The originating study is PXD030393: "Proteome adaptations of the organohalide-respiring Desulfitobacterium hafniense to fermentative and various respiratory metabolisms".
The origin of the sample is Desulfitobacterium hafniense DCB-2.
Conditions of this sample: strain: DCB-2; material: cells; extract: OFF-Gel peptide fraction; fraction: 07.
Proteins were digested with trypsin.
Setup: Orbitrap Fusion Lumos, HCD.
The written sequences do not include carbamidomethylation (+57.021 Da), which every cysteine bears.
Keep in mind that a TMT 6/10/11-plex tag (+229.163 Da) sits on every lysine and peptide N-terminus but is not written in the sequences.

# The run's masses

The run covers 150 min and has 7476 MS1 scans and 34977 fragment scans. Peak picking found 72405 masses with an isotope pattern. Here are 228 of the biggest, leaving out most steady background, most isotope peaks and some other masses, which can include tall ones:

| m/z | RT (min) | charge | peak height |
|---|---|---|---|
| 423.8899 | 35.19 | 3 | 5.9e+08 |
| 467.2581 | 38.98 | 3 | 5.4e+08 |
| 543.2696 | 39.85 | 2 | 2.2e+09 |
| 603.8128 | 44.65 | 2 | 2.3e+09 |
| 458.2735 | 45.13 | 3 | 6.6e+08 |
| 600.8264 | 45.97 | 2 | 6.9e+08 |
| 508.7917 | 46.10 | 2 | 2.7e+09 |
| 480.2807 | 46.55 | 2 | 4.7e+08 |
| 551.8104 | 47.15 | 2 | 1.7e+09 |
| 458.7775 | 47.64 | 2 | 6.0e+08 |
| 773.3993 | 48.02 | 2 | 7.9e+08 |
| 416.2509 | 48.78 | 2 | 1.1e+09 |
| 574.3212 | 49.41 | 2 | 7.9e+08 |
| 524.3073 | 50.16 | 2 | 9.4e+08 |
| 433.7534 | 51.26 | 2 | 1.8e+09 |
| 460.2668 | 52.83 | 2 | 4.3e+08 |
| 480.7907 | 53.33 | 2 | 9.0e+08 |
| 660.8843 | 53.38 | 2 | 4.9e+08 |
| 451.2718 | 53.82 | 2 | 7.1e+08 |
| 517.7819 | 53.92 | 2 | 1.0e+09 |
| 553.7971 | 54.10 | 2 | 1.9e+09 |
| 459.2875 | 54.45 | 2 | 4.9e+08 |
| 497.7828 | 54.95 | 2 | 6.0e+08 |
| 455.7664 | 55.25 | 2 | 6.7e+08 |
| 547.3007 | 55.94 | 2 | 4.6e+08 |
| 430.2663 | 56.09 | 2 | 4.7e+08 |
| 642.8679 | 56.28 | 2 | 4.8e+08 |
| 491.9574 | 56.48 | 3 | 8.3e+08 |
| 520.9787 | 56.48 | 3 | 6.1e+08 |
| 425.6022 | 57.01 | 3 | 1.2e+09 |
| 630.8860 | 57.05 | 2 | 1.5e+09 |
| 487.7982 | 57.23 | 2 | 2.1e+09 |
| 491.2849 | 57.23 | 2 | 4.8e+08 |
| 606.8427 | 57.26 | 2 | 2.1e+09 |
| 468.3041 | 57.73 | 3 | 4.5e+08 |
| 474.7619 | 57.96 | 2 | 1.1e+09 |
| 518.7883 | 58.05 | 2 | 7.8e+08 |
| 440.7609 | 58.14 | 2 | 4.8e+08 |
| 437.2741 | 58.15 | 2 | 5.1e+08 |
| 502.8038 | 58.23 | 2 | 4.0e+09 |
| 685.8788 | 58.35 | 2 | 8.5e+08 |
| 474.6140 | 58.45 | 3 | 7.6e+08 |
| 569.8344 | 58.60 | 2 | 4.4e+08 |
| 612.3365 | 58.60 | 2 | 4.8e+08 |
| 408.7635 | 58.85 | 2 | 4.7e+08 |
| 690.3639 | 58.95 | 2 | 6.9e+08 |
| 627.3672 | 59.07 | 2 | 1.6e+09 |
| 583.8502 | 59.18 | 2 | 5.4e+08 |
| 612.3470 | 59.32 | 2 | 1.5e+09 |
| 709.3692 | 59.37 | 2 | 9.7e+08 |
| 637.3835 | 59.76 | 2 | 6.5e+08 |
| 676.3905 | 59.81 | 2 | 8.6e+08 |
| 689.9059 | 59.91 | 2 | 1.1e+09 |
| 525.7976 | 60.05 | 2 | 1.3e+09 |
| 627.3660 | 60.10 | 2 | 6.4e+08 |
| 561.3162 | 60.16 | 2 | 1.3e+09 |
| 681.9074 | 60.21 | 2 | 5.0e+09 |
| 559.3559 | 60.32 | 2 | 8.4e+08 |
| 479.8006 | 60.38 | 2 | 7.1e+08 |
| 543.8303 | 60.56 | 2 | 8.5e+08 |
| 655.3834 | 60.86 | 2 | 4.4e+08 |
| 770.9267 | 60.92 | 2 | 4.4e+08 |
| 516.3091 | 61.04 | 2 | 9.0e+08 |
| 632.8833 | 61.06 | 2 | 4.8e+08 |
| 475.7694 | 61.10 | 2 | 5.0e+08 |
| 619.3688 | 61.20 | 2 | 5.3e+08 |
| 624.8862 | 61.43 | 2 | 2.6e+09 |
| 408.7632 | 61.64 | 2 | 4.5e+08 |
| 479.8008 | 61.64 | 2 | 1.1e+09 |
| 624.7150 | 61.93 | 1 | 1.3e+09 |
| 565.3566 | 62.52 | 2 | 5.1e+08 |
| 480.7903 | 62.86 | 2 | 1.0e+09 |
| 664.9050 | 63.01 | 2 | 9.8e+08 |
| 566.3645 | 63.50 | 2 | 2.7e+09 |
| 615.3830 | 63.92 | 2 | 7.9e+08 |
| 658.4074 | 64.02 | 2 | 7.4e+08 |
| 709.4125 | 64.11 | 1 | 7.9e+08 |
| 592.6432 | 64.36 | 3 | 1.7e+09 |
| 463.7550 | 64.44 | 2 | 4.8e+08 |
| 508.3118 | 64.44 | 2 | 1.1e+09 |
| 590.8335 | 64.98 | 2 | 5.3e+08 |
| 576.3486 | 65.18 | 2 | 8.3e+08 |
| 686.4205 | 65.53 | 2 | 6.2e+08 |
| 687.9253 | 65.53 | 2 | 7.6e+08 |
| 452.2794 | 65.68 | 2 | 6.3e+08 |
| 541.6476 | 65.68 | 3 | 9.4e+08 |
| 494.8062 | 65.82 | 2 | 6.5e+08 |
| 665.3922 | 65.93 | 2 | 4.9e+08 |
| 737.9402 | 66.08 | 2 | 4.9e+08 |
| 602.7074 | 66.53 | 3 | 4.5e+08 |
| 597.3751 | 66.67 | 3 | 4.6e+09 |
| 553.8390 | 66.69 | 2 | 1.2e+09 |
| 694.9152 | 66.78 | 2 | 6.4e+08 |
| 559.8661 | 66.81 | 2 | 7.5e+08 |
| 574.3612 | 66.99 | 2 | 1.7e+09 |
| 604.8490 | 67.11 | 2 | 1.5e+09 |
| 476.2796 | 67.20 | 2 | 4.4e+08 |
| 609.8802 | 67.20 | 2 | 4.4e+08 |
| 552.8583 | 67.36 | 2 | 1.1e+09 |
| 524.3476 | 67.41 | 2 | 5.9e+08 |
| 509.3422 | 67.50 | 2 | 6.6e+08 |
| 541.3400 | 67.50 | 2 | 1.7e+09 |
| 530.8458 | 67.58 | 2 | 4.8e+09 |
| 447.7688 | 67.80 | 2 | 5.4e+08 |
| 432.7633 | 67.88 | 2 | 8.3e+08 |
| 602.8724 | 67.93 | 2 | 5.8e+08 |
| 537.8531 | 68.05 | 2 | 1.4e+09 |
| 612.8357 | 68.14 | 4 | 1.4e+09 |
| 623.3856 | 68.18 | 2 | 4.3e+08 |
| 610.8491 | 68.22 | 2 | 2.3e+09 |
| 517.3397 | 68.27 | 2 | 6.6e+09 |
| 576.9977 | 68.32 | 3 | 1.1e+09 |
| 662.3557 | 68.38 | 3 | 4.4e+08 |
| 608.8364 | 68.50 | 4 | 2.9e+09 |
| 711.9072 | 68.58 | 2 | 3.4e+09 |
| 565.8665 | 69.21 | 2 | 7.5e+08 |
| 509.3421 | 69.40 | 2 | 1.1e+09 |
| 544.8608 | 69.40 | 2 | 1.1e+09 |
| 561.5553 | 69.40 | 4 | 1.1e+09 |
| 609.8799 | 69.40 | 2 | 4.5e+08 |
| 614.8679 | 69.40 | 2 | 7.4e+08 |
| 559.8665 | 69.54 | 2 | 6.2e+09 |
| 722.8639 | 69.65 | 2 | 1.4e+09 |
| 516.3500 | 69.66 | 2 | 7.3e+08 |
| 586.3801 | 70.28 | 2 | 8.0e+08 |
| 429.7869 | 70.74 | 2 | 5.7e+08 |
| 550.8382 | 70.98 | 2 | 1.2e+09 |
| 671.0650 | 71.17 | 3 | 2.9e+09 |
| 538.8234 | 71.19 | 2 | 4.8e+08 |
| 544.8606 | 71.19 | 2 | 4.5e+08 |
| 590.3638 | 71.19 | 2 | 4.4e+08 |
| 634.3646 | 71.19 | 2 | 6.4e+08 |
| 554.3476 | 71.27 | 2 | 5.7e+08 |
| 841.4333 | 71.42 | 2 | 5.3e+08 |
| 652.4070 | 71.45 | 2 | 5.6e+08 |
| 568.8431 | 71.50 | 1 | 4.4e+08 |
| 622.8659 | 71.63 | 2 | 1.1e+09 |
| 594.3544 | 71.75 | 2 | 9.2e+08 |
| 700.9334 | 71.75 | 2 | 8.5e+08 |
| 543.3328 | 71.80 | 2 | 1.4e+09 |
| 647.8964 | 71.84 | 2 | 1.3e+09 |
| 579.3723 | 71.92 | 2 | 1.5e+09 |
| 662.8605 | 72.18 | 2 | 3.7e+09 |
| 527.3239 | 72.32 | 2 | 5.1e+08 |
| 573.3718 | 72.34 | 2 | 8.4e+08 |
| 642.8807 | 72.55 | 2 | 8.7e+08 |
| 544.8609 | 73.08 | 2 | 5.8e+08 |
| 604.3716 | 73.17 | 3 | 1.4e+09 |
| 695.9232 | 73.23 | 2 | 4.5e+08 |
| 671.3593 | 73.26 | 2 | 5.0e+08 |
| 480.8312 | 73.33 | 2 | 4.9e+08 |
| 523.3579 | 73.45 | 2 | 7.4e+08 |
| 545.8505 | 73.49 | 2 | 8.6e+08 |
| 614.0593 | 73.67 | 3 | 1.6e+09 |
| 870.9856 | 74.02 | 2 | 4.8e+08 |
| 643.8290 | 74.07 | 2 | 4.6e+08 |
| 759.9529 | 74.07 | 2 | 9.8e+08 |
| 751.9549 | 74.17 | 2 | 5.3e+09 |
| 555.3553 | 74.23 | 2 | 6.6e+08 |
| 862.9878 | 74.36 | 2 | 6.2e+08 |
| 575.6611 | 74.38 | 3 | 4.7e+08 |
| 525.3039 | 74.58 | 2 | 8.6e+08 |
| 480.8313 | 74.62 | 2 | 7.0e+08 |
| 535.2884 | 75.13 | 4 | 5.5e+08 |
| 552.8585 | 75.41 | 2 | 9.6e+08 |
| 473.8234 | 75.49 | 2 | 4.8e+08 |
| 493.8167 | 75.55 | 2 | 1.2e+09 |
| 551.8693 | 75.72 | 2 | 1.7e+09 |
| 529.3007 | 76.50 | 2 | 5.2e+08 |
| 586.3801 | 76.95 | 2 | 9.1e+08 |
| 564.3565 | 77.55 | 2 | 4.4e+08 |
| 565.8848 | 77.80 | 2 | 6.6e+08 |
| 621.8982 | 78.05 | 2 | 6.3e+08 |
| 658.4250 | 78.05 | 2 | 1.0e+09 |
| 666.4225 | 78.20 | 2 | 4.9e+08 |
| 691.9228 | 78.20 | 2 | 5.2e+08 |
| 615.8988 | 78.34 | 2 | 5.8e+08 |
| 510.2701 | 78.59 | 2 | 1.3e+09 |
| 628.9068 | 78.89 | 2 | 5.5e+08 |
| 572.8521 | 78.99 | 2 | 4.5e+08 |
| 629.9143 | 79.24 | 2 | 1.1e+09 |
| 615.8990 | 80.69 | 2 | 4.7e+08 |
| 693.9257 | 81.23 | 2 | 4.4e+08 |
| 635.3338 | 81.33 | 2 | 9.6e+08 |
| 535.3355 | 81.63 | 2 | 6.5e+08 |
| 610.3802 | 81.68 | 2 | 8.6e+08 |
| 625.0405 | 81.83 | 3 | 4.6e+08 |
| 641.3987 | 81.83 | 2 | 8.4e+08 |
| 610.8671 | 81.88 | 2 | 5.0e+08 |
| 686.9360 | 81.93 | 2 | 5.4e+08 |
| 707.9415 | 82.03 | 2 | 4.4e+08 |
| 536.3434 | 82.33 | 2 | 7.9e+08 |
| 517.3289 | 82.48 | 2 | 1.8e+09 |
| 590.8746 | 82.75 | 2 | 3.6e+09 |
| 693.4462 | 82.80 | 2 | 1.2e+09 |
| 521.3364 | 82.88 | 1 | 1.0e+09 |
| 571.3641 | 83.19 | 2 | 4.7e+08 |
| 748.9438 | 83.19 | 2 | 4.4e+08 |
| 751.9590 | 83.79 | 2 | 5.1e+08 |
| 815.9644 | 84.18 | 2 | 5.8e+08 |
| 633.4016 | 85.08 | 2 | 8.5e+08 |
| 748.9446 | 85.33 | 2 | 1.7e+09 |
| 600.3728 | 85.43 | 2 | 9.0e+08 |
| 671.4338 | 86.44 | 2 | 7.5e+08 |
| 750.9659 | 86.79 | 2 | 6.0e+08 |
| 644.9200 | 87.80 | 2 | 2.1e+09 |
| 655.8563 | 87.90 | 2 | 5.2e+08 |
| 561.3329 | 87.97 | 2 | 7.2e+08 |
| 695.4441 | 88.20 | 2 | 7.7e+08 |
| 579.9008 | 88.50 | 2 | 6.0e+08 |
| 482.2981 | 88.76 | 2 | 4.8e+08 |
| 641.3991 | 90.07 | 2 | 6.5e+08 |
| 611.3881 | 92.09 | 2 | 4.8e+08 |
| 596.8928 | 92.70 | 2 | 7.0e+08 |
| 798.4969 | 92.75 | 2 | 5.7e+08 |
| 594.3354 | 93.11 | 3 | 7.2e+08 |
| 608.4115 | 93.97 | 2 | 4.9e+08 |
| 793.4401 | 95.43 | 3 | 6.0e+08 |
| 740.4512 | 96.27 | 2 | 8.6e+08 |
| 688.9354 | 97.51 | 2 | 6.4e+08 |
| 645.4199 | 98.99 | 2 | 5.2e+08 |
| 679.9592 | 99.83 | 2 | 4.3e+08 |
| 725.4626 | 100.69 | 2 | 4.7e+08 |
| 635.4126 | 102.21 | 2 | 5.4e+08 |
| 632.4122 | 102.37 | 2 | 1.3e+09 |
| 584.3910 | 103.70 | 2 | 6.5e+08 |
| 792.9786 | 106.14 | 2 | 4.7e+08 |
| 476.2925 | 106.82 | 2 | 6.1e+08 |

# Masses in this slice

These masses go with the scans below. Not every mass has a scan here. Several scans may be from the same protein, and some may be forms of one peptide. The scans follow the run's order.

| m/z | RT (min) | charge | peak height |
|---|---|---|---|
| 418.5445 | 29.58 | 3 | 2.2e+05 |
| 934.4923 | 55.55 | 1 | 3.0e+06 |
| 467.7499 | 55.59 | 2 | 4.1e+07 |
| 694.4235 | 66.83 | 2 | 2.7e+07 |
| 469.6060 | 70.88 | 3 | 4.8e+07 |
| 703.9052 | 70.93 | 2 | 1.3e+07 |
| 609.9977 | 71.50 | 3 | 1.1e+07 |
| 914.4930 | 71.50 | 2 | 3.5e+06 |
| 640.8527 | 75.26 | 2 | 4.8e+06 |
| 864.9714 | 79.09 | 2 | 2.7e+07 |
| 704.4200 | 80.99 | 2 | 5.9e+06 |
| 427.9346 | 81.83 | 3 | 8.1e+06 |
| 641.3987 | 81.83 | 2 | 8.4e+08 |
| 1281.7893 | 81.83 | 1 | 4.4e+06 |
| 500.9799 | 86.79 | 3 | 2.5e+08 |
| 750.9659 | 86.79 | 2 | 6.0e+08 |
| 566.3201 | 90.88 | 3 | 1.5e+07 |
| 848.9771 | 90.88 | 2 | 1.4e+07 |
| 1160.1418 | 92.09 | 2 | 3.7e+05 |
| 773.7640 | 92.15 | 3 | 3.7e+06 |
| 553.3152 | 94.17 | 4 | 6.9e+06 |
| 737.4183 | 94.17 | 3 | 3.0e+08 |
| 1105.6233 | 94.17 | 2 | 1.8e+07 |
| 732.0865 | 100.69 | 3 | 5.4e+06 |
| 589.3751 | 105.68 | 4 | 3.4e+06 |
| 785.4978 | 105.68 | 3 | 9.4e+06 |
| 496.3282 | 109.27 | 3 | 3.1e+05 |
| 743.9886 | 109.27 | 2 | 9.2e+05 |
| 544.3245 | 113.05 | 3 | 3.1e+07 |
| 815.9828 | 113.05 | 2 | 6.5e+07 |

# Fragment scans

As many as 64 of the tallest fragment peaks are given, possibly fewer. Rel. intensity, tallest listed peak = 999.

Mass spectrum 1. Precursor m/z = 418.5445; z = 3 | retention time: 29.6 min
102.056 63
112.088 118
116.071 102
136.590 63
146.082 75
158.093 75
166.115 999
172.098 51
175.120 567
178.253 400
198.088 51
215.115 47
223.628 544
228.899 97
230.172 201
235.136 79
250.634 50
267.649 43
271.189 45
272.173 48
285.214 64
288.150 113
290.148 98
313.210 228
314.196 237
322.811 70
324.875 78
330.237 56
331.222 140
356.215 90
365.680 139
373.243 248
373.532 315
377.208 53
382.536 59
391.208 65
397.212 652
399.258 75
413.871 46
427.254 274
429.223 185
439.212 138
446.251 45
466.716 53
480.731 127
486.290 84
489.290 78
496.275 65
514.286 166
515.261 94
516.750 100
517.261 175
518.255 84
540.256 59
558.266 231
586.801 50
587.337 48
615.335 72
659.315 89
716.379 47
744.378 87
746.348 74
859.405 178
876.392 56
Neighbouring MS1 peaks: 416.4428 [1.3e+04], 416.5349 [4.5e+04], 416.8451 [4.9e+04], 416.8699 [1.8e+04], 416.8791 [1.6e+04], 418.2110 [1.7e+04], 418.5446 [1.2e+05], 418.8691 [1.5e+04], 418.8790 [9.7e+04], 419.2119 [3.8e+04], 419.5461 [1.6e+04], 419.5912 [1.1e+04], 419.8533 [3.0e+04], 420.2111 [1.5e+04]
Candidate: M[Oxidation]NSTEDRR (prob. 99%)
Interpreted peaks: 102.06 immonium E, 112.09 immonium R-NH3, 158.09 y(1)-NH3+, 166.12 y(2)++, 175.12 y(1)+, 215.12 y(3)-NH3++, 223.63 y(3)++, 230.17 whole tag, 288.15 y(4)++, 313.21 y(2)-H2O+, 314.20 y(2)-NH3+, 331.22 y(2)+, 377.21 b(1)+, 397.21 p-CH4SO+++, 427.25 b(2)-CH4SO+, 429.22 y(3)-NH3+, 439.21 y(7)++, 446.25 y(3)+, 514.29 b(3)-CH4SO+, 540.26 b(7)++, 558.27 y(4)-NH3+, 615.34 b(4)-CH4SO+, 659.32 y(5)-NH3+, 744.38 b(5)-CH4SO+, 746.35 y(6)-NH3+, 859.41 y(7)-H2O+

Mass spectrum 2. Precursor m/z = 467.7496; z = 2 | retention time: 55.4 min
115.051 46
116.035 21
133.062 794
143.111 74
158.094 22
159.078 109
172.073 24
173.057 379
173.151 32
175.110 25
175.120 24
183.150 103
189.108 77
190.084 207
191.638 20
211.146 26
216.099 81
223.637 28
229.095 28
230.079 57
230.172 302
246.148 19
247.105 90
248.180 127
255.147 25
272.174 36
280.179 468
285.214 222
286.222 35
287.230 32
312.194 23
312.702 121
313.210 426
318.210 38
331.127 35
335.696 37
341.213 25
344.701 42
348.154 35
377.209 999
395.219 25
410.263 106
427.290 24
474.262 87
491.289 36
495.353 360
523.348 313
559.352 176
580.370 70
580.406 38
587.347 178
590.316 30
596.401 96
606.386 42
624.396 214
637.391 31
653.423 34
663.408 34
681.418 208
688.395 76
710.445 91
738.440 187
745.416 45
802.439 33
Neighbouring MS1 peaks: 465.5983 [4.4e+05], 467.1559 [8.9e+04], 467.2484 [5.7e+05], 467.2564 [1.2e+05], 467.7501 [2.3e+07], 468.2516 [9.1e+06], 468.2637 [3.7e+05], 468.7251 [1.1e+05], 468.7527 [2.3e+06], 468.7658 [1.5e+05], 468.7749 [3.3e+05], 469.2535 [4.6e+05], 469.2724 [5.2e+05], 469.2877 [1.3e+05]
Candidate: M[Oxidation]PITGGN (prob. 99%)
Interpreted peaks: 115.05 y(1)-H2O+, 116.04 y(1)-NH3+, 133.06 y(1)+, 159.08 TG internal, 172.07 y(2)-H2O+, 173.06 y(2)-NH3+, 183.15 PI-CO internal, 190.08 y(2)+, 211.15 PI internal, 216.10 TGG internal, 229.10 y(3)-H2O+, 230.08 y(3)-NH3+, 230.17 whole tag, 247.11 y(3)+, 312.19 PIT internal, 331.13 y(4)-NH3+, 348.15 y(4)+, 377.21 b(1)+, 410.26 b(2)-CH4SO+, 474.26 b(2)+, 523.35 b(3)-CH4SO+, 559.35 a(3)+, 587.35 b(3)+, 624.40 b(4)-CH4SO+, 681.42 b(5)-CH4SO+, 688.40 b(4)+, 738.44 b(6)-CH4SO+, 745.42 b(5)+, 802.44 b(6)+

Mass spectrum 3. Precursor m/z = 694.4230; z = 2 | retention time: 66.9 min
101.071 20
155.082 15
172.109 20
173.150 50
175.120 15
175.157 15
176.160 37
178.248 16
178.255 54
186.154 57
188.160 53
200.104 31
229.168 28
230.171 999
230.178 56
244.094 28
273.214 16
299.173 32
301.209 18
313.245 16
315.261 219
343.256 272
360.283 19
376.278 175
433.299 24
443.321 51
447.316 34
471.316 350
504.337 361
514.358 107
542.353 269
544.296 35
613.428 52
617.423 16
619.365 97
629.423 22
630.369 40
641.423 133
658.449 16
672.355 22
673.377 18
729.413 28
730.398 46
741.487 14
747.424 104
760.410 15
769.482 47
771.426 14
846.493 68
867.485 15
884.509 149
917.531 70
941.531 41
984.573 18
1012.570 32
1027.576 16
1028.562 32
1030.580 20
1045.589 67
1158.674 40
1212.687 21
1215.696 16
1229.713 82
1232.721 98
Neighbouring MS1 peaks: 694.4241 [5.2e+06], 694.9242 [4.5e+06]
Candidate: IQAVQDGAK (prob. 99%)
Interpreted peaks: 101.07 immonium Q, 172.11 QA-CO internal, 200.10 QA internal, 230.17 whole tag, 244.09 QD internal, 299.17 QAV internal, 315.26 a(1)+, 343.26 b(1)+, 376.28 y(1)+, 443.32 a(2)+, 447.32 y(2)+, 471.32 b(2)+, 504.34 y(3)+, 514.36 a(3)+, 542.35 b(3)+, 613.43 a(4)+, 619.37 y(4)+, 641.42 b(4)+, 729.41 y(5)-H2O+, 730.40 y(5)-NH3+, 741.49 a(5)+, 747.42 y(5)+, 769.48 b(5)+, 846.49 y(6)+, 867.49 b(6)-NH3+, 884.51 b(6)+, 917.53 y(7)+, 941.53 b(7)+, 984.57 a(8)+, 1012.57 b(8)+, 1027.58 y(8)-H2O+, 1028.56 y(8)-NH3+, 1045.59 y(8)+

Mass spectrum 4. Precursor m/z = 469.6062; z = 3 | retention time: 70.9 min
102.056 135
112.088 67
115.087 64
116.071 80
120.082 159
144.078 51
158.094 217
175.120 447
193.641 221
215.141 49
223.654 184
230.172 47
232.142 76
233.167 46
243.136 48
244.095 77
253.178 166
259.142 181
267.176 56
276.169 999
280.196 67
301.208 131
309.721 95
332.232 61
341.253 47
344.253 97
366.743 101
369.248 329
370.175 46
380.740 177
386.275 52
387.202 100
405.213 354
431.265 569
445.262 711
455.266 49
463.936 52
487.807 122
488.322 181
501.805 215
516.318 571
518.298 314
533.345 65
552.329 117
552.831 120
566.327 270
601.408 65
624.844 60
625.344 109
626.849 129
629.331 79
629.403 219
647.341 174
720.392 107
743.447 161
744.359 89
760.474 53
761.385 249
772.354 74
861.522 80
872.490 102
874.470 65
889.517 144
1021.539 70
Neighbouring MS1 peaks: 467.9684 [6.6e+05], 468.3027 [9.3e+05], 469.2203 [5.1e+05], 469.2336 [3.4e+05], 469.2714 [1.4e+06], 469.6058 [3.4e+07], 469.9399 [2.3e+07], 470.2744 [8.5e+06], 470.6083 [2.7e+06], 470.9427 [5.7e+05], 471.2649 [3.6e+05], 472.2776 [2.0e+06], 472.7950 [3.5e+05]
Candidate: RFINELETR (prob. 99%)
Interpreted peaks: 102.06 immonium E, 112.09 immonium R-NH3, 120.08 immonium F, 158.09 y(1)-NH3+, 175.12 y(1)+, 193.64 b(1)++, 215.14 EL-CO internal, 230.17 whole tag, 243.14 EL internal, 244.10 NE internal, 259.14 y(2)-NH3+, 267.18 b(2)++, 276.17 y(2)+, 380.74 b(4)++, 386.28 b(1)+, 387.20 y(3)-H2O+, 405.21 y(3)+, 445.26 b(5)++, 463.94 p-NH3+++, 501.81 b(6)++, 516.32 b(2)-NH3+, 518.30 y(4)+, 533.35 b(2)+, 566.33 b(7)++, 629.33 y(5)-H2O+, 629.40 b(3)-NH3+, 647.34 y(5)+, 743.45 b(4)-NH3+, 744.36 y(6)-NH3+, 760.47 b(4)+, 761.39 y(6)+, 861.52 a(5)+, 872.49 b(5)-NH3+, 874.47 y(7)+, 889.52 b(5)+, 1021.54 y(8)+

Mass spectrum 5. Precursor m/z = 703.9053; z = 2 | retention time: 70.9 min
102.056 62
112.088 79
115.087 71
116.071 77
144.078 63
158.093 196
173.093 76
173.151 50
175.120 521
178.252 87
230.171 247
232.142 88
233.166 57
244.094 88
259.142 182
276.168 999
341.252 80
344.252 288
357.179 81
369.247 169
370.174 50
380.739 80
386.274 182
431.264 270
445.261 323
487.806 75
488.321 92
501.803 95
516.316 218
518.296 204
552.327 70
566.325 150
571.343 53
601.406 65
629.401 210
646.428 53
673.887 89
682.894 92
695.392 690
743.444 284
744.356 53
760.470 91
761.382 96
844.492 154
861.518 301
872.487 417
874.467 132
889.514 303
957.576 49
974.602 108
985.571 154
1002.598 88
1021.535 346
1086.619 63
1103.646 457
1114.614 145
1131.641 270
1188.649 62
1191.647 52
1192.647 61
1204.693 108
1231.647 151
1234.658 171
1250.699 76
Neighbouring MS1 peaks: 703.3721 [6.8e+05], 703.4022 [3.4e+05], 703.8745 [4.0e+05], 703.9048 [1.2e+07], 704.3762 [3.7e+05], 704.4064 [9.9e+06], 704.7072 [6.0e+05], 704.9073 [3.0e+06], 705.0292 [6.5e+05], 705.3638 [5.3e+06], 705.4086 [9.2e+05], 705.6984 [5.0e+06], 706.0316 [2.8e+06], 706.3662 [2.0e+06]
The same neutral mass as scan 4, at another charge and at about the same time. Recurring here: scan 4's b(6)++, b(7)++, y(1)+, y(2)+, y(4)+, y(6)+, y(7)+ and y(8)+.
Candidate: RFINELETR (prob. 99%)
Interpreted peaks: 102.06 immonium E, 112.09 immonium R-NH3, 158.09 y(1)-NH3+, 175.12 y(1)+, 230.17 whole tag, 244.09 NE internal, 259.14 y(2)-NH3+, 276.17 y(2)+, 357.18 INE internal, 380.74 b(4)++, 386.27 b(1)+, 445.26 b(5)++, 501.80 b(6)++, 516.32 b(2)-NH3+, 518.30 y(4)+, 566.33 b(7)++, 629.40 b(3)-NH3+, 646.43 b(3)+, 695.39 p-NH3++, 743.44 b(4)-NH3+, 744.36 y(6)-NH3+, 760.47 b(4)+, 761.38 y(6)+, 861.52 a(5)+, 872.49 b(5)-NH3+, 874.47 y(7)+, 889.51 b(5)+, 974.60 a(6)+, 985.57 b(6)-NH3+, 1002.60 b(6)+, 1021.54 y(8)+, 1103.65 a(7)+, 1114.61 b(7)-NH3+, 1131.64 b(7)+

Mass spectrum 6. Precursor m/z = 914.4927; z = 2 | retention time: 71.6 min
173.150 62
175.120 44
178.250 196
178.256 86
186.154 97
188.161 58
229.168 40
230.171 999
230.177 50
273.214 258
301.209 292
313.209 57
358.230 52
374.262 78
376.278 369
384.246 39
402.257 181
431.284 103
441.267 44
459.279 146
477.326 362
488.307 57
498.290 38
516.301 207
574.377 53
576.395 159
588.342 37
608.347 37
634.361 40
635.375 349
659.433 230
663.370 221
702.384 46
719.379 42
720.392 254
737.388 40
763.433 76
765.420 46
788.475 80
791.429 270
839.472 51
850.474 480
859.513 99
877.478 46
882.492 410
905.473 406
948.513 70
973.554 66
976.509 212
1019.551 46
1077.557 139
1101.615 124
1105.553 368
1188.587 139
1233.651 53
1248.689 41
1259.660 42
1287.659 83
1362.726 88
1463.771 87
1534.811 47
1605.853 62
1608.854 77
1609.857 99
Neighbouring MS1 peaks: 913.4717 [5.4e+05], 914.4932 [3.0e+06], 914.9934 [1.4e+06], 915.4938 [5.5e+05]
Candidate: ATGGFGANAEM[Oxidation]VTK (prob. 99%)
Interpreted peaks: 230.17 whole tag, 273.21 a(1)+, 301.21 b(1)+, 374.26 a(2)+, 376.28 y(1)+, 384.25 b(2)-H2O+, 402.26 b(2)+, 431.28 a(3)+, 441.27 b(3)-H2O+, 459.28 b(3)+, 477.33 y(2)+, 488.31 a(4)+, 498.29 b(4)-H2O+, 516.30 b(4)+, 576.40 y(3)+, 635.38 a(5)+, 659.43 y(4)-CH4SO+, 663.37 b(5)+, 702.38 b(6)-H2O+, 720.39 b(6)+, 763.43 a(7)+, 788.48 y(5)-CH4SO+, 791.43 b(7)+, 859.51 y(6)-CH4SO+, 877.48 a(8)+, 882.49 p-CH4SO++, 905.47 b(8)+, 948.51 a(9)+, 973.55 y(7)-CH4SO+, 976.51 b(9)+, 1019.55 y(7)-H2O+, 1077.56 a(10)+, 1101.62 y(9)-CH4SO+, 1105.55 b(10)+, 1188.59 b(11)-CH4SO+, 1248.69 y(10)-CH4SO+, 1287.66 b(12)-CH4SO+, 1362.73 y(12)-CH4SO+, 1463.77 y(13)-CH4SO+

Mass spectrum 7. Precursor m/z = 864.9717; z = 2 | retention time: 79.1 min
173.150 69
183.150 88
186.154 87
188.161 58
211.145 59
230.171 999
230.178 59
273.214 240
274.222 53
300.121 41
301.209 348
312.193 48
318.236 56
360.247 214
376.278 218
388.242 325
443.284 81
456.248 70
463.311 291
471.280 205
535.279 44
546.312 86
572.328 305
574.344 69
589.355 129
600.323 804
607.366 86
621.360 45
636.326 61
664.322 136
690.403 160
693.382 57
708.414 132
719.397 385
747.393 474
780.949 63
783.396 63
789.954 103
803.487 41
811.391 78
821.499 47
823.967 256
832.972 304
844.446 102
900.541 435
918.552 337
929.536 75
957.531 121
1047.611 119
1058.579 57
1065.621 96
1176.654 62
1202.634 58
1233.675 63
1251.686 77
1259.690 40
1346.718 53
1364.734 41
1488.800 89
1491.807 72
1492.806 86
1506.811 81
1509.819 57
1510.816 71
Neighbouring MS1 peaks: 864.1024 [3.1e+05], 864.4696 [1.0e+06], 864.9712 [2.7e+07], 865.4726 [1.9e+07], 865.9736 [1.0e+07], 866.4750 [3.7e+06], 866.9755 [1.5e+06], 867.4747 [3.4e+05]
Candidate: none found

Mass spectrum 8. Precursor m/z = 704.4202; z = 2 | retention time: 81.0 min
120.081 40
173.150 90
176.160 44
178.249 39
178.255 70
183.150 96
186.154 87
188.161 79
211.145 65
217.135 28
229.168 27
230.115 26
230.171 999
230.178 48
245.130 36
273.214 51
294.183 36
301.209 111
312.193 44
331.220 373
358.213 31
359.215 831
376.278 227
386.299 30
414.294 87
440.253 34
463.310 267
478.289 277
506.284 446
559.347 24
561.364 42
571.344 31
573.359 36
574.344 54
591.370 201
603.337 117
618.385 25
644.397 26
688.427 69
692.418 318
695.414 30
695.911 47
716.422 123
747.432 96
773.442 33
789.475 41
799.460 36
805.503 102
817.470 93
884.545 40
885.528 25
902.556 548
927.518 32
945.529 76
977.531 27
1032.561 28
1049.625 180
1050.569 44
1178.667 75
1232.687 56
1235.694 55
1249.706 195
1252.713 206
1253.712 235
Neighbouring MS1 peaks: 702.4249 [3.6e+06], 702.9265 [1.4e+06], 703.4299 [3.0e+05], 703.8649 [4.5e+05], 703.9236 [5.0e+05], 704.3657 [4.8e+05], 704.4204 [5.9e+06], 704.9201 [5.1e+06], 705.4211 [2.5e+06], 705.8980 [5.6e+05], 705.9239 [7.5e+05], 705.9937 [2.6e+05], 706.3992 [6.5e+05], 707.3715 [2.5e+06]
Candidate: EFPLTQSK (prob. 99%)
Interpreted peaks: 120.08 immonium F, 183.15 PL-CO internal, 211.15 PL internal, 217.14 FP-CO internal, 230.12 TQ internal, 230.17 whole tag, 245.13 FP internal, 294.18 PLT-H2O internal, 312.19 PLT internal, 331.22 a(1)+, 358.21 FPL internal, 359.22 b(1)+, 376.28 y(1)+, 440.25 PLTQ internal, 463.31 y(2)+, 478.29 a(2)+, 506.28 b(2)+, 573.36 y(3)-H2O+, 574.34 y(3)-NH3+, 591.37 y(3)+, 603.34 b(3)+, 688.43 a(4)+, 692.42 y(4)+, 695.41 p-H2O++, 695.91 p-NH3++, 716.42 b(4)+, 789.48 a(5)+, 799.46 b(5)-H2O+, 805.50 y(5)+, 817.47 b(5)+, 884.55 y(6)-H2O+, 885.53 y(6)-NH3+, 902.56 y(6)+, 927.52 b(6)-H2O+, 945.53 b(6)+, 1032.56 b(7)+, 1049.63 y(7)+

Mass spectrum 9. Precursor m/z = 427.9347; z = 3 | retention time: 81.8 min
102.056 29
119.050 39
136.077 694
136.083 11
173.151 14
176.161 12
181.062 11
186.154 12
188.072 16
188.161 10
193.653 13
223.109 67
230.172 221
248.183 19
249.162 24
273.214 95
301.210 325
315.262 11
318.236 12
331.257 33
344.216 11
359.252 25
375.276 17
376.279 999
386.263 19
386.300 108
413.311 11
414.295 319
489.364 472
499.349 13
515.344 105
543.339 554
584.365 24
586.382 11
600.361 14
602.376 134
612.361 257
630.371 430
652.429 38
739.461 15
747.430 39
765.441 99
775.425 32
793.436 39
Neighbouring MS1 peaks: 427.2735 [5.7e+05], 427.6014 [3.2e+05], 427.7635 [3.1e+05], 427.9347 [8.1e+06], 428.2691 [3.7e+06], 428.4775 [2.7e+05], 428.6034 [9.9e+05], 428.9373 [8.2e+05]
Candidate: AIESYIK (prob. 99%)
Interpreted peaks: 102.06 immonium E, 136.08 immonium Y, 230.17 whole tag, 273.21 a(1)+, 301.21 b(1)+, 359.25 y(1)-NH3+, 376.28 y(1)+, 386.30 a(2)+, 414.30 b(2)+, 489.36 y(2)+, 515.34 a(3)+, 543.34 b(3)+, 602.38 a(4)+, 612.36 b(4)-H2O+, 630.37 b(4)+, 652.43 y(3)+, 739.46 y(4)+, 765.44 a(5)+, 775.43 b(5)-H2O+, 793.44 b(5)+

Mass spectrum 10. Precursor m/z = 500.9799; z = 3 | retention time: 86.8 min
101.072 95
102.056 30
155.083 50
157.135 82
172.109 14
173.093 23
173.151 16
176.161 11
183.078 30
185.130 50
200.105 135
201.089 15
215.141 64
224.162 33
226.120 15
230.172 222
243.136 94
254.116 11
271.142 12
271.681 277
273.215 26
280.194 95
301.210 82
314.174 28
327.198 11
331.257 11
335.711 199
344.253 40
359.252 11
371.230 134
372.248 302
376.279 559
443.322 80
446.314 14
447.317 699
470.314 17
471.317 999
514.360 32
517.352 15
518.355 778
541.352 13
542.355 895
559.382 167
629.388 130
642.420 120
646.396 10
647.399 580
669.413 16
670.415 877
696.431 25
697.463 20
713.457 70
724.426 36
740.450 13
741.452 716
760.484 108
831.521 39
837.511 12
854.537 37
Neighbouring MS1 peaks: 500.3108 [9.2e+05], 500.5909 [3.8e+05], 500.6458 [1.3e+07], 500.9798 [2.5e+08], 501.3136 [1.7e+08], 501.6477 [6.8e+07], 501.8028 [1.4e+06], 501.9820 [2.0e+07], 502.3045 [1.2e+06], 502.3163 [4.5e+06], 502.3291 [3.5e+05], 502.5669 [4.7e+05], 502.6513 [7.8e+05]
Candidate: AAVAQALEAAK (prob. 99%)
Interpreted peaks: 101.07 immonium Q, 102.06 immonium E, 157.14 AL-CO internal, 172.11 AQ-CO internal, 173.09 EA-CO internal, 183.08 EA-H2O internal, 185.13 AL internal, 200.11 AQ internal, 201.09 EA internal, 215.14 LE-CO internal, 224.16 y(2)++, 230.17 whole tag, 243.14 LE internal, 271.14 AQA internal, 273.22 a(1)+, 301.21 b(1)+, 314.17 ALE internal, 344.25 a(2)+, 359.25 y(1)-NH3+, 372.25 b(2)+, 376.28 y(1)+, 443.32 a(3)+, 447.32 y(2)+, 471.32 b(3)+, 514.36 a(4)+, 518.36 y(3)+, 542.36 b(4)+, 629.39 y(4)-H2O+, 642.42 a(5)+, 647.40 y(4)+, 670.42 b(5)+, 713.46 a(6)+, 724.43 b(6)-NH3+, 741.45 b(6)+, 760.48 y(5)+, 831.52 y(6)+, 837.51 b(7)-NH3+, 854.54 b(7)+

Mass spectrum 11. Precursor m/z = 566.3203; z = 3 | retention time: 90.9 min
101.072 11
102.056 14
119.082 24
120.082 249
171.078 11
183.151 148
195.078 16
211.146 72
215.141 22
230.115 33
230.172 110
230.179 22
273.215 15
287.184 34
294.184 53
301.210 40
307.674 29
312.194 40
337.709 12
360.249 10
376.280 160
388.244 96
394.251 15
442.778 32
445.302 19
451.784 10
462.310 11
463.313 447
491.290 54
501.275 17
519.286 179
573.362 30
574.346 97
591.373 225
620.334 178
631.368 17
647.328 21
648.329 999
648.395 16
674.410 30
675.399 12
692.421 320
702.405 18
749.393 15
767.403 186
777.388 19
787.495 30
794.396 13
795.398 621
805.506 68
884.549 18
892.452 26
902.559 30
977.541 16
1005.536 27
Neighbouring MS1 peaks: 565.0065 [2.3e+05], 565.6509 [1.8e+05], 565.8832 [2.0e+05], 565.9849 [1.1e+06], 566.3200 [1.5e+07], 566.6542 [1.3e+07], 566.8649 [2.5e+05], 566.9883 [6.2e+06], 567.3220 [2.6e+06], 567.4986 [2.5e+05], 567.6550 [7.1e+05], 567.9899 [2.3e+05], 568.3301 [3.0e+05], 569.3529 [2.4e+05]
Against scan 8, the neutral mass is about 289.11 Da heavier. Recurring here: that scan's y(1)+, y(2)+, y(3)+, y(4)+, y(5)+ and y(6)+. Shifted by that mass: scan 8's b(1)+ to 648.33 (b(4)+ here), b(2)+ to 795.40 (b(5)+ here), b(3)+ to 892.45 (b(6)+ here), b(4)+ to 1005.54 (b(7)+ here).
Candidate: ASMEFPLTQSK (prob. 99%)
Interpreted peaks: 101.07 immonium Q, 102.06 immonium E, 120.08 immonium F, 183.15 PL-CO internal, 211.15 PL internal, 215.14 LT internal, 230.12 TQ internal, 230.17 whole tag, 273.22 a(1)+, 287.18 y(3)-H2O++, 294.18 PLT-H2O internal, 301.21 b(1)+, 312.19 PLT internal, 337.71 y(4)-H2O++, 360.25 a(2)+, 376.28 y(1)+, 388.24 b(2)+, 394.25 y(5)-H2O++, 442.78 y(6)-H2O++, 445.30 y(2)-H2O+, 451.78 y(6)++, 463.31 y(2)+, 491.29 a(3)+, 501.28 b(3)-H2O+, 519.29 b(3)+, 573.36 y(3)-H2O+, 574.35 y(3)-NH3+, 591.37 y(3)+, 620.33 a(4)+, 648.33 b(4)+, 674.41 y(4)-H2O+, 675.40 y(4)-NH3+, 692.42 y(4)+, 767.40 a(5)+, 777.39 b(5)-H2O+, 787.50 y(5)-H2O+, 795.40 b(5)+, 805.51 y(5)+, 884.55 y(6)-H2O+, 892.45 b(6)+, 902.56 y(6)+, 977.54 a(7)+, 1005.54 b(7)+

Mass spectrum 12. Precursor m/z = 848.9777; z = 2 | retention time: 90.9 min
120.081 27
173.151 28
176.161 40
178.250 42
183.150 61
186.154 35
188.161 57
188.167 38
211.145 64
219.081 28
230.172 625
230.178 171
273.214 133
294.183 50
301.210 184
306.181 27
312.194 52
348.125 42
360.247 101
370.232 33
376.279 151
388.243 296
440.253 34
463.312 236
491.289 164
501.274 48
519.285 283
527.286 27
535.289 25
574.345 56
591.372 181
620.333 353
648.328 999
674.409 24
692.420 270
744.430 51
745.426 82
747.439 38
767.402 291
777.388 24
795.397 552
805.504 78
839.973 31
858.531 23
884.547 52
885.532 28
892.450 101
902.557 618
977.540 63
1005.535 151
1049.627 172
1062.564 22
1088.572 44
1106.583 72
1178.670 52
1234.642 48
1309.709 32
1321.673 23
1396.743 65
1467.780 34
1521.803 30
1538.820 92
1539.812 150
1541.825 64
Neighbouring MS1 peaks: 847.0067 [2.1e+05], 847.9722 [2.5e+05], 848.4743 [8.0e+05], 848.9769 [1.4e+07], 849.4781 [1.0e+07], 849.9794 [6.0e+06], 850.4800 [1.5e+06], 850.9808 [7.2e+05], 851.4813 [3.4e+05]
Same neutral mass as scan 11, at another charge and at about the same time. The peaks in common include that scan's b(6)+, b(7)+, y(1)+, y(2)+, y(3)+, y(4)+, y(5)+ and y(6)+.
Candidate: ASMEFPLTQSK (prob. 99%)
Interpreted peaks: 120.08 immonium F, 183.15 PL-CO internal, 211.15 PL internal, 219.08 SM internal, 230.17 whole tag, 273.21 a(1)+, 294.18 PLT-H2O internal, 301.21 b(1)+, 312.19 PLT internal, 348.13 SME internal, 360.25 a(2)+, 370.23 b(2)-H2O+, 376.28 y(1)+, 388.24 b(2)+, 440.25 PLTQ internal, 463.31 y(2)+, 491.29 a(3)+, 501.27 b(3)-H2O+, 519.29 b(3)+, 527.29 PLTQS internal, 574.35 y(3)-NH3+, 591.37 y(3)+, 620.33 a(4)+, 648.33 b(4)+, 674.41 y(4)-H2O+, 692.42 y(4)+, 767.40 a(5)+, 777.39 b(5)-H2O+, 795.40 b(5)+, 805.50 y(5)+, 839.97 p-H2O++, 884.55 y(6)-H2O+, 885.53 y(6)-NH3+, 892.45 b(6)+, 902.56 y(6)+, 977.54 a(7)+, 1005.54 b(7)+, 1049.63 y(7)+, 1088.57 b(8)-H2O+, 1106.58 b(8)+, 1178.67 y(8)+, 1234.64 b(9)+, 1309.71 y(9)+, 1321.67 b(10)+, 1396.74 y(10)+

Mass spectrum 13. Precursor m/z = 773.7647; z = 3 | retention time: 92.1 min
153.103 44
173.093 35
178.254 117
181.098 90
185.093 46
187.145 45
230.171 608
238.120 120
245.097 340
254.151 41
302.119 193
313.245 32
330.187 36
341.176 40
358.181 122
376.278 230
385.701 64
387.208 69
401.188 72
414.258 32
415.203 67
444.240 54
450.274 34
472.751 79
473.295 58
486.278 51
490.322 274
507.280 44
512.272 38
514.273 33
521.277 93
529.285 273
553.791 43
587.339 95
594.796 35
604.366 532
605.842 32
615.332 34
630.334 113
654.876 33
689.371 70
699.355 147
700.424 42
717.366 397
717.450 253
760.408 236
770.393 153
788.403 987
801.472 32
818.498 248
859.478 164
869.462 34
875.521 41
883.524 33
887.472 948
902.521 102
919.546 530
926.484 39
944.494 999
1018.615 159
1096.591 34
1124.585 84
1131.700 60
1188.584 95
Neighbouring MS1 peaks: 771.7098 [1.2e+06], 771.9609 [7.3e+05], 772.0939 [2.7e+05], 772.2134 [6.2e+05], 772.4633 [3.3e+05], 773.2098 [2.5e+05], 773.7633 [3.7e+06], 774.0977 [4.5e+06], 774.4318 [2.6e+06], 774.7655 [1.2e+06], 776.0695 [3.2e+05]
Candidate: PSDTSAVGPM[Oxidation]LVTTLNNK (prob. 98%)
Interpreted peaks: 230.17 whole tag, 245.10 PM[Oxidation] internal, 254.15 VGP internal, 302.12 GPM[Oxidation] internal, 358.18 PM[Oxidation]L internal, 376.28 y(1)+, 401.19 VGPM[Oxidation] internal, 414.26 b(2)+, 415.20 GPM[Oxidation]L internal, 473.30 y(2)-NH3+, 490.32 y(2)+, 529.29 b(3)+, 587.34 y(3)-NH3+, 604.37 y(3)+, 630.33 b(4)+, 689.37 a(5)+, 699.36 b(5)-H2O+, 700.42 y(4)-NH3+, 717.37 b(5)+, 717.45 y(4)+, 760.41 a(6)+, 770.39 b(6)-H2O+, 788.40 b(6)+, 801.47 y(5)-NH3+, 818.50 y(5)+, 859.48 a(7)+, 869.46 b(7)-H2O+, 887.47 b(7)+, 902.52 y(6)-NH3+, 919.55 y(6)+, 926.48 b(8)-H2O+, 944.49 b(8)+, 1018.62 y(7)+, 1124.59 b(10)-CH4SO+, 1131.70 y(8)+, 1188.58 b(10)+

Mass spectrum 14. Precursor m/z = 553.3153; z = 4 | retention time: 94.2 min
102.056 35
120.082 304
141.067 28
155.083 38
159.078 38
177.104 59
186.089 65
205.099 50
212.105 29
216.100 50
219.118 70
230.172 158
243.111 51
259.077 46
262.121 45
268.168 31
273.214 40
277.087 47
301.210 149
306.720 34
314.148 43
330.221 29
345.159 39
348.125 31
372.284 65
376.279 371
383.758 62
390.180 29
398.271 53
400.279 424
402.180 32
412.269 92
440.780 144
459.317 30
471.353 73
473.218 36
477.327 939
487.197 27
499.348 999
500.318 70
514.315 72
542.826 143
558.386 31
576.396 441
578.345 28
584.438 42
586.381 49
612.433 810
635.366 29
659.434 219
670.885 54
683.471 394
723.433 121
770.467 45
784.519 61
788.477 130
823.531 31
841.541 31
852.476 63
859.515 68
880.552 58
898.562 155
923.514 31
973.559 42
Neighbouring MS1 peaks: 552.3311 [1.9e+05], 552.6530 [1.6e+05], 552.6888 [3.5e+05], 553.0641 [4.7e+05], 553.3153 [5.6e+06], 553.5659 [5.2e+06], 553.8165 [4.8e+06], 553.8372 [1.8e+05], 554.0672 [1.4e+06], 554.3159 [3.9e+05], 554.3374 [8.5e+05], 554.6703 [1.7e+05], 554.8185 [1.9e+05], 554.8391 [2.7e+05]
Relative to scan 6, this peptide measures about 382.26 Da heavier. Recurring here: scan 6's b(1)+, y(1)+, y(2)+ and y(3)+. Moved by the same mass: that scan's b(2)+ to 784.52 (b(6)+ here), b(3)+ to 841.54 (b(7)+ here), b(4)+ to 898.56 (b(8)+ here).
Candidate: AVVLATGGFGANAEM[Oxidation]VTK (prob. 99%)
Interpreted peaks: 102.06 immonium E, 120.08 immonium F, 141.07 TG-H2O internal, 159.08 TG internal, 177.10 GF-CO internal, 186.09 AN internal, 205.10 GF internal, 216.10 TGG internal, 230.17 whole tag, 243.11 GAN internal, 259.08 EM[Oxidation]-H2O internal, 262.12 GGF internal, 273.21 a(1)+, 277.09 EM[Oxidation] internal, 301.21 b(1)+, 314.15 GANA internal, 348.13 AEM[Oxidation] internal, 372.28 a(2)+, 376.28 y(1)+, 390.18 FGAN internal, 400.28 b(2)+, 459.32 y(2)-H2O+, 471.35 a(3)+, 477.33 y(2)+, 499.35 b(3)+, 558.39 y(3)-H2O+, 576.40 y(3)+, 584.44 a(4)+, 612.43 b(4)+, 659.43 y(4)-CH4SO+, 683.47 b(5)+, 723.43 y(4)+, 784.52 b(6)+, 788.48 y(5)-CH4SO+, 823.53 b(7)-H2O+, 841.54 b(7)+, 852.48 y(5)+, 859.52 y(6)-CH4SO+, 880.55 b(8)-H2O+, 898.56 b(8)+, 923.51 y(6)+, 973.56 y(7)-CH4SO+

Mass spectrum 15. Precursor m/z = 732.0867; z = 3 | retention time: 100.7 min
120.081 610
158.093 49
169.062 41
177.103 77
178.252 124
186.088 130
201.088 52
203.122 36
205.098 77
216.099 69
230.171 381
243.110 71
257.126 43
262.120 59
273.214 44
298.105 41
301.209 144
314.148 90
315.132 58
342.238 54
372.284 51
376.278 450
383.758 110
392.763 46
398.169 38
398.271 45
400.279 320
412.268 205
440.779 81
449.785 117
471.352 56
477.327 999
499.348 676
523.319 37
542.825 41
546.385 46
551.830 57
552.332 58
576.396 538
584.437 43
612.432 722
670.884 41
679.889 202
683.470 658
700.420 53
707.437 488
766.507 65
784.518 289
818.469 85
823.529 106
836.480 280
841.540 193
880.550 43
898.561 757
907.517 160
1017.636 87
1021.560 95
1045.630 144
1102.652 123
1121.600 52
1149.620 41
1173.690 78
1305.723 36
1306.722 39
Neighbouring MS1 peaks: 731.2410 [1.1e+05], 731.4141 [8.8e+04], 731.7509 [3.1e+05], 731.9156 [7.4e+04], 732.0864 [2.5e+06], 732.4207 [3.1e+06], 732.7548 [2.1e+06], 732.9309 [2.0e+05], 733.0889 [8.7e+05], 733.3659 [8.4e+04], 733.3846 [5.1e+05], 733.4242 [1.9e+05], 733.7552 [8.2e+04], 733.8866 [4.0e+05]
Against scan 14, the neutral mass is about 15.99 Da lighter. Shared peaks include that scan's b(4)+, b(5)+, b(6)+, b(7)+, b(8)+, y(1)+, y(2)+ and y(3)+. Moved by the same mass: scan 14's y(4)+ to 707.44, y(5)+ to 836.48, y(6)+ to 907.52.
Candidate: AVVLATGGFGANAEMVTK (prob. 99%)
Interpreted peaks: 120.08 immonium F, 158.09 AN-CO internal, 177.10 GF-CO internal, 186.09 AN internal, 201.09 AE internal, 205.10 GF internal, 216.10 TGG internal, 230.17 whole tag, 243.11 GAN internal, 257.13 ANA internal, 262.12 GGF internal, 273.21 a(1)+, 301.21 b(1)+, 314.15 GANA internal, 315.13 NAE internal, 372.28 a(2)+, 376.28 y(1)+, 400.28 b(2)+, 471.35 a(3)+, 477.33 y(2)+, 499.35 b(3)+, 576.40 y(3)+, 584.44 a(4)+, 612.43 b(4)+, 683.47 b(5)+, 707.44 y(4)+, 766.51 b(6)-H2O+, 784.52 b(6)+, 818.47 y(5)-H2O+, 823.53 b(7)-H2O+, 836.48 y(5)+, 841.54 b(7)+, 880.55 b(8)-H2O+, 898.56 b(8)+, 907.52 y(6)+, 1017.64 a(9)+, 1021.56 y(7)+, 1045.63 b(9)+, 1102.65 b(10)+, 1149.62 y(9)+, 1173.69 b(11)+

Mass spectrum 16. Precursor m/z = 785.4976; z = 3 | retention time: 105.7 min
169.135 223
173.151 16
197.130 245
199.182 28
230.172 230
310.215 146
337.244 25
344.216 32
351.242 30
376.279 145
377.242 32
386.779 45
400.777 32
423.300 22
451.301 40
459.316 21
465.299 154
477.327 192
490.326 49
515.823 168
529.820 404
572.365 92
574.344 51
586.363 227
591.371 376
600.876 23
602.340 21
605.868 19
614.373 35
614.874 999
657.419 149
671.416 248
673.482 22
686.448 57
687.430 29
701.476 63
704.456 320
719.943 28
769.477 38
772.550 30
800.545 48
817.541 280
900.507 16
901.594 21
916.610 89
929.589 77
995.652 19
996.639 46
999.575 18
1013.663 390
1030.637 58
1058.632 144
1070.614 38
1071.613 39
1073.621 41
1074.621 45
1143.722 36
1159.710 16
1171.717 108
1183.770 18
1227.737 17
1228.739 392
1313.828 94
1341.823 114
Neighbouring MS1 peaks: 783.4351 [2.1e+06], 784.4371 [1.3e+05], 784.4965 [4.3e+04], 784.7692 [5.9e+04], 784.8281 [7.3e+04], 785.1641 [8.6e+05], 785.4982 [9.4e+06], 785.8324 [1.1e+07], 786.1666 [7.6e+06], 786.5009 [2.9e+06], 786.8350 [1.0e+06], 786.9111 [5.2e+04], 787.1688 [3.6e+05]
Candidate: NKVEELGIPVLLNTK (prob. 99%)
Interpreted peaks: 169.14 PV-CO internal, 197.13 PV internal, 230.17 whole tag, 310.22 IPV internal, 344.22 b(1)+, 351.24 b(2)++, 376.28 y(1)+, 400.78 b(3)++, 423.30 IPVL internal, 459.32 y(2)-H2O+, 465.30 b(4)++, 477.33 y(2)+, 529.82 b(5)++, 574.34 y(3)-NH3+, 586.36 b(6)++, 591.37 y(3)+, 605.87 b(7)-H2O++, 614.87 b(7)++, 671.42 b(8)++, 673.48 a(2)+, 686.45 y(4)-H2O+, 687.43 y(4)-NH3+, 701.48 b(2)+, 704.46 y(4)+, 719.94 b(9)++, 769.48 b(10)++, 772.55 a(3)+, 800.55 b(3)+, 817.54 y(5)+, 901.59 a(4)+, 916.61 y(6)+, 929.59 b(4)+, 995.65 y(7)-H2O+, 996.64 y(7)-NH3+, 1013.66 y(7)+, 1030.64 a(5)+, 1058.63 b(5)+, 1143.72 a(6)+, 1171.72 b(6)+, 1183.77 y(9)+, 1228.74 b(7)+, 1313.83 a(8)+, 1341.82 b(8)+

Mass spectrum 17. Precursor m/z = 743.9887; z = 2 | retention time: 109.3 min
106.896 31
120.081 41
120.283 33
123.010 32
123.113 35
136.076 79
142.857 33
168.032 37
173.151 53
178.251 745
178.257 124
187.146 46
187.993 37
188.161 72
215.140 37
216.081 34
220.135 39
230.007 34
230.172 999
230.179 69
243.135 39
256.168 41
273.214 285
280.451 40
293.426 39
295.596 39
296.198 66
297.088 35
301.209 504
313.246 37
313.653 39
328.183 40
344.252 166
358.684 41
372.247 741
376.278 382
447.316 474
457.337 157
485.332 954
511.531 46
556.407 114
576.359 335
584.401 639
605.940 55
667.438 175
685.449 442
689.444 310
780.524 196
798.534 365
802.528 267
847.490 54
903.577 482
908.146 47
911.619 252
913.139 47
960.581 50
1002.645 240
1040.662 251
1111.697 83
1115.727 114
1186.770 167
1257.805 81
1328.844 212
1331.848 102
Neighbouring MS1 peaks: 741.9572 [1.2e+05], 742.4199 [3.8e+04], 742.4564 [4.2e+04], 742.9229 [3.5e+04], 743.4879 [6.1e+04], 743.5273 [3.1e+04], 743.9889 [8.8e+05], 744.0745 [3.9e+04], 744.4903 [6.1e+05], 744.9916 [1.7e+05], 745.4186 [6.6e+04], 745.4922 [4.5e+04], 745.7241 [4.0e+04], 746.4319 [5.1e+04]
Candidate: AALVTLIEAK (prob. 99%)
Interpreted peaks: 187.15 TL-CO internal, 215.14 TL internal, 230.17 whole tag, 243.14 IE internal, 273.21 a(1)+, 301.21 b(1)+, 344.25 a(2)+, 372.25 b(2)+, 376.28 y(1)+, 447.32 y(2)+, 457.34 a(3)+, 485.33 b(3)+, 556.41 a(4)+, 576.36 y(3)+, 584.40 b(4)+, 667.44 b(5)-H2O+, 685.45 b(5)+, 689.44 y(4)+, 780.52 b(6)-H2O+, 798.53 b(6)+, 802.53 y(5)+, 903.58 y(6)+, 911.62 b(7)+, 1002.65 y(7)+, 1040.66 b(8)+, 1111.70 b(9)+, 1115.73 y(8)+, 1186.77 y(9)+

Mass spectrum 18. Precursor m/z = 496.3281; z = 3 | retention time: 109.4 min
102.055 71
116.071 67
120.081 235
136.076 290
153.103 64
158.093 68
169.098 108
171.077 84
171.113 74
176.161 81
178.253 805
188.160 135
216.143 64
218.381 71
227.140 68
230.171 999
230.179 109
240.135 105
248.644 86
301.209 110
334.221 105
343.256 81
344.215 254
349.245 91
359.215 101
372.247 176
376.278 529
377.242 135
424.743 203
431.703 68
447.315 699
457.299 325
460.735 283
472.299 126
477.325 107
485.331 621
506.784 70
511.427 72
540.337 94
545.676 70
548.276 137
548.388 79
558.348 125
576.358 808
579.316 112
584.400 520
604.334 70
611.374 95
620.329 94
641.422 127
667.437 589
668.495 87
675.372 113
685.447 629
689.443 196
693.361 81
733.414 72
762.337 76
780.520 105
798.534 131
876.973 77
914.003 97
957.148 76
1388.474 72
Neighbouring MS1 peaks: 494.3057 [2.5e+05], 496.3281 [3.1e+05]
The same neutral mass as scan 17, at another charge and at about the same time. Shared peaks include that scan's b(3)+, b(4)+, b(5)+, b(6)+, y(1)+, y(2)+, y(3)+ and y(4)+.
Candidate: AALVTLIEAK (prob. 99%)
Interpreted peaks: 102.06 immonium E, 230.17 whole tag, 301.21 b(1)+, 372.25 b(2)+, 376.28 y(1)+, 447.32 y(2)+, 485.33 b(3)+, 558.35 y(3)-H2O+, 576.36 y(3)+, 584.40 b(4)+, 667.44 b(5)-H2O+, 685.45 b(5)+, 689.44 y(4)+, 780.52 b(6)-H2O+, 798.53 b(6)+

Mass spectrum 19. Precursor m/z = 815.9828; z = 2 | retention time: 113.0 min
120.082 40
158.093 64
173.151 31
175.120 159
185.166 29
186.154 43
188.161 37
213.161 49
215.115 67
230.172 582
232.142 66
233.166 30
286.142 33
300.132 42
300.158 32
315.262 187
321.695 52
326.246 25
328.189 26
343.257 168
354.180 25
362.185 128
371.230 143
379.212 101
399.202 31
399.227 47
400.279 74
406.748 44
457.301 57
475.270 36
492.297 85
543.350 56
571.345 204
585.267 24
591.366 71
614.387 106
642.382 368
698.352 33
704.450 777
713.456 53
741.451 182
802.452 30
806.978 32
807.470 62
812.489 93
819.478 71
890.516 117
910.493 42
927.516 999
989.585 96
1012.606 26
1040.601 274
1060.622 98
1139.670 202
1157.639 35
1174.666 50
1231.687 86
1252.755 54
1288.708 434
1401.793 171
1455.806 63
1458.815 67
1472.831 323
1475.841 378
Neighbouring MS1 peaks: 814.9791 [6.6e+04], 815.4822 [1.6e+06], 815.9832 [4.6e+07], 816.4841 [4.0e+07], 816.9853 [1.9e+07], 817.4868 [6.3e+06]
Candidate: LGGNAVADIVIFGR (prob. 99%)
Interpreted peaks: 120.08 immonium F, 158.09 y(1)-NH3+, 175.12 y(1)+, 185.17 IV-CO internal, 213.16 IV internal, 215.12 y(2)-NH3+, 230.17 whole tag, 232.14 y(2)+, 286.14 VAD internal, 300.13 GGNA internal, 300.16 ADI internal, 315.26 a(1)+, 326.25 IVI internal, 328.19 DIV internal, 343.26 b(1)+, 362.19 y(3)-NH3+, 379.21 y(3)+, 399.23 VADI internal, 400.28 b(2)+, 457.30 b(3)+, 475.27 y(4)-NH3+, 492.30 y(4)+, 543.35 a(4)+, 571.35 b(4)+, 591.37 y(5)+, 614.39 a(5)+, 642.38 b(5)+, 704.45 y(6)+, 713.46 a(6)+, 741.45 b(6)+, 802.45 y(7)-NH3+, 806.98 p-H2O++, 807.47 p-NH3++, 812.49 b(7)+, 819.48 y(7)+, 890.52 y(8)+, 910.49 b(8)-NH3+, 927.52 b(8)+, 989.59 y(9)+, 1012.61 a(9)+, 1040.60 b(9)+, 1060.62 y(10)+, 1139.67 b(10)+, 1157.64 y(11)-NH3+, 1174.67 y(11)+, 1231.69 y(12)+, 1252.76 b(11)+, 1288.71 y(13)+

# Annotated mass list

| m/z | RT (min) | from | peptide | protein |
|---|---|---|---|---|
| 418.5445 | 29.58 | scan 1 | M[Oxidation]NSTEDRR | Transcriptional regulator, TetR family (B8FS16) |
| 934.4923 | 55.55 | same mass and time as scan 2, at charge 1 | M[Oxidation]PITGGN | Urocanate reductase (B8FUP4) |
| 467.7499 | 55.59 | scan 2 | M[Oxidation]PITGGN | Urocanate reductase (B8FUP4) |
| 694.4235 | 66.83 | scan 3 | IQAVQDGAK | Urocanate reductase (B8FUP4) |
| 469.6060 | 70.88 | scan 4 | RFINELETR | Urocanate reductase (B8FUP4) |
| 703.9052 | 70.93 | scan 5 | RFINELETR | Urocanate reductase (B8FUP4) |
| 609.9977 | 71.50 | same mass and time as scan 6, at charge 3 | ATGGFGANAEM[Oxidation]VTK | Urocanate reductase (B8FUP4) |
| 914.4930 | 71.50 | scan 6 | ATGGFGANAEM[Oxidation]VTK | Urocanate reductase (B8FUP4) |
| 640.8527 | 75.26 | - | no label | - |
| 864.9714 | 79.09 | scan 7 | no label | - |
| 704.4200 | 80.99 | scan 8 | EFPLTQSK | Urocanate reductase (B8FUP4) |
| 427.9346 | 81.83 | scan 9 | AIESYIK | Urocanate reductase (B8FUP4) |
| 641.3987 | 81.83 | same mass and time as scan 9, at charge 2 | AIESYIK | Urocanate reductase (B8FUP4) |
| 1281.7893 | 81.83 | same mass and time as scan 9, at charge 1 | AIESYIK | Urocanate reductase (B8FUP4) |
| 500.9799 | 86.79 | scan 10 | AAVAQALEAAK | Urocanate reductase (B8FUP4) |
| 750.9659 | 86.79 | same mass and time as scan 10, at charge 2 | AAVAQALEAAK | Urocanate reductase (B8FUP4) |
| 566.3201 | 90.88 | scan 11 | ASMEFPLTQSK | Urocanate reductase (B8FUP4) |
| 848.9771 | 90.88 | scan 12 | ASMEFPLTQSK | Urocanate reductase (B8FUP4) |
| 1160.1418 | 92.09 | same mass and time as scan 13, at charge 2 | PSDTSAVGPM[Oxidation]LVTTLNNK | Urocanate reductase (B8FUP4) |
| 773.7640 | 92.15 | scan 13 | PSDTSAVGPM[Oxidation]LVTTLNNK | Urocanate reductase (B8FUP4) |
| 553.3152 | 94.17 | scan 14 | AVVLATGGFGANAEM[Oxidation]VTK | Urocanate reductase (B8FUP4) |
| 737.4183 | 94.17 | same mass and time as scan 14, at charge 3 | AVVLATGGFGANAEM[Oxidation]VTK | Urocanate reductase (B8FUP4) |
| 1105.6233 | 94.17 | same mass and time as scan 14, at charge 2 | AVVLATGGFGANAEM[Oxidation]VTK | Urocanate reductase (B8FUP4) |
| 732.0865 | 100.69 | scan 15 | AVVLATGGFGANAEMVTK | Urocanate reductase (B8FUP4) |
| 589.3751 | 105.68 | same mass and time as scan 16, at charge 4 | NKVEELGIPVLLNTK | Urocanate reductase (B8FUP4) |
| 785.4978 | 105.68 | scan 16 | NKVEELGIPVLLNTK | Urocanate reductase (B8FUP4) |
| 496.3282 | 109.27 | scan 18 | AALVTLIEAK | Transcriptional regulator, TetR family (B8FS16) |
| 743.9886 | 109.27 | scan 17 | AALVTLIEAK | Transcriptional regulator, TetR family (B8FS16) |
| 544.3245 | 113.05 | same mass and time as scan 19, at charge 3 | LGGNAVADIVIFGR | Urocanate reductase (B8FUP4) |
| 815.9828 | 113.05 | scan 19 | LGGNAVADIVIFGR | Urocanate reductase (B8FUP4) |

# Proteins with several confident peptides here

- Scans 1, 17 and 18: 2 peptides of Transcriptional regulator, TetR family (Dhaf_2118, B8FS16). These scans cover residues 1-8 and 18-27 of its 201 residues.
- Scans 2, 3, 4, 5, 6, 8, 9, 10, 11, 12, 13, 14, 15, 16 and 19: 12 peptides of Urocanate reductase (Dhaf_4309, B8FUP4). These scans cover residues 59-67, 75-81, 164-194, 224-241, 310-318, 347-353, 399-409, 461-474 and 588-598 of its 598 residues.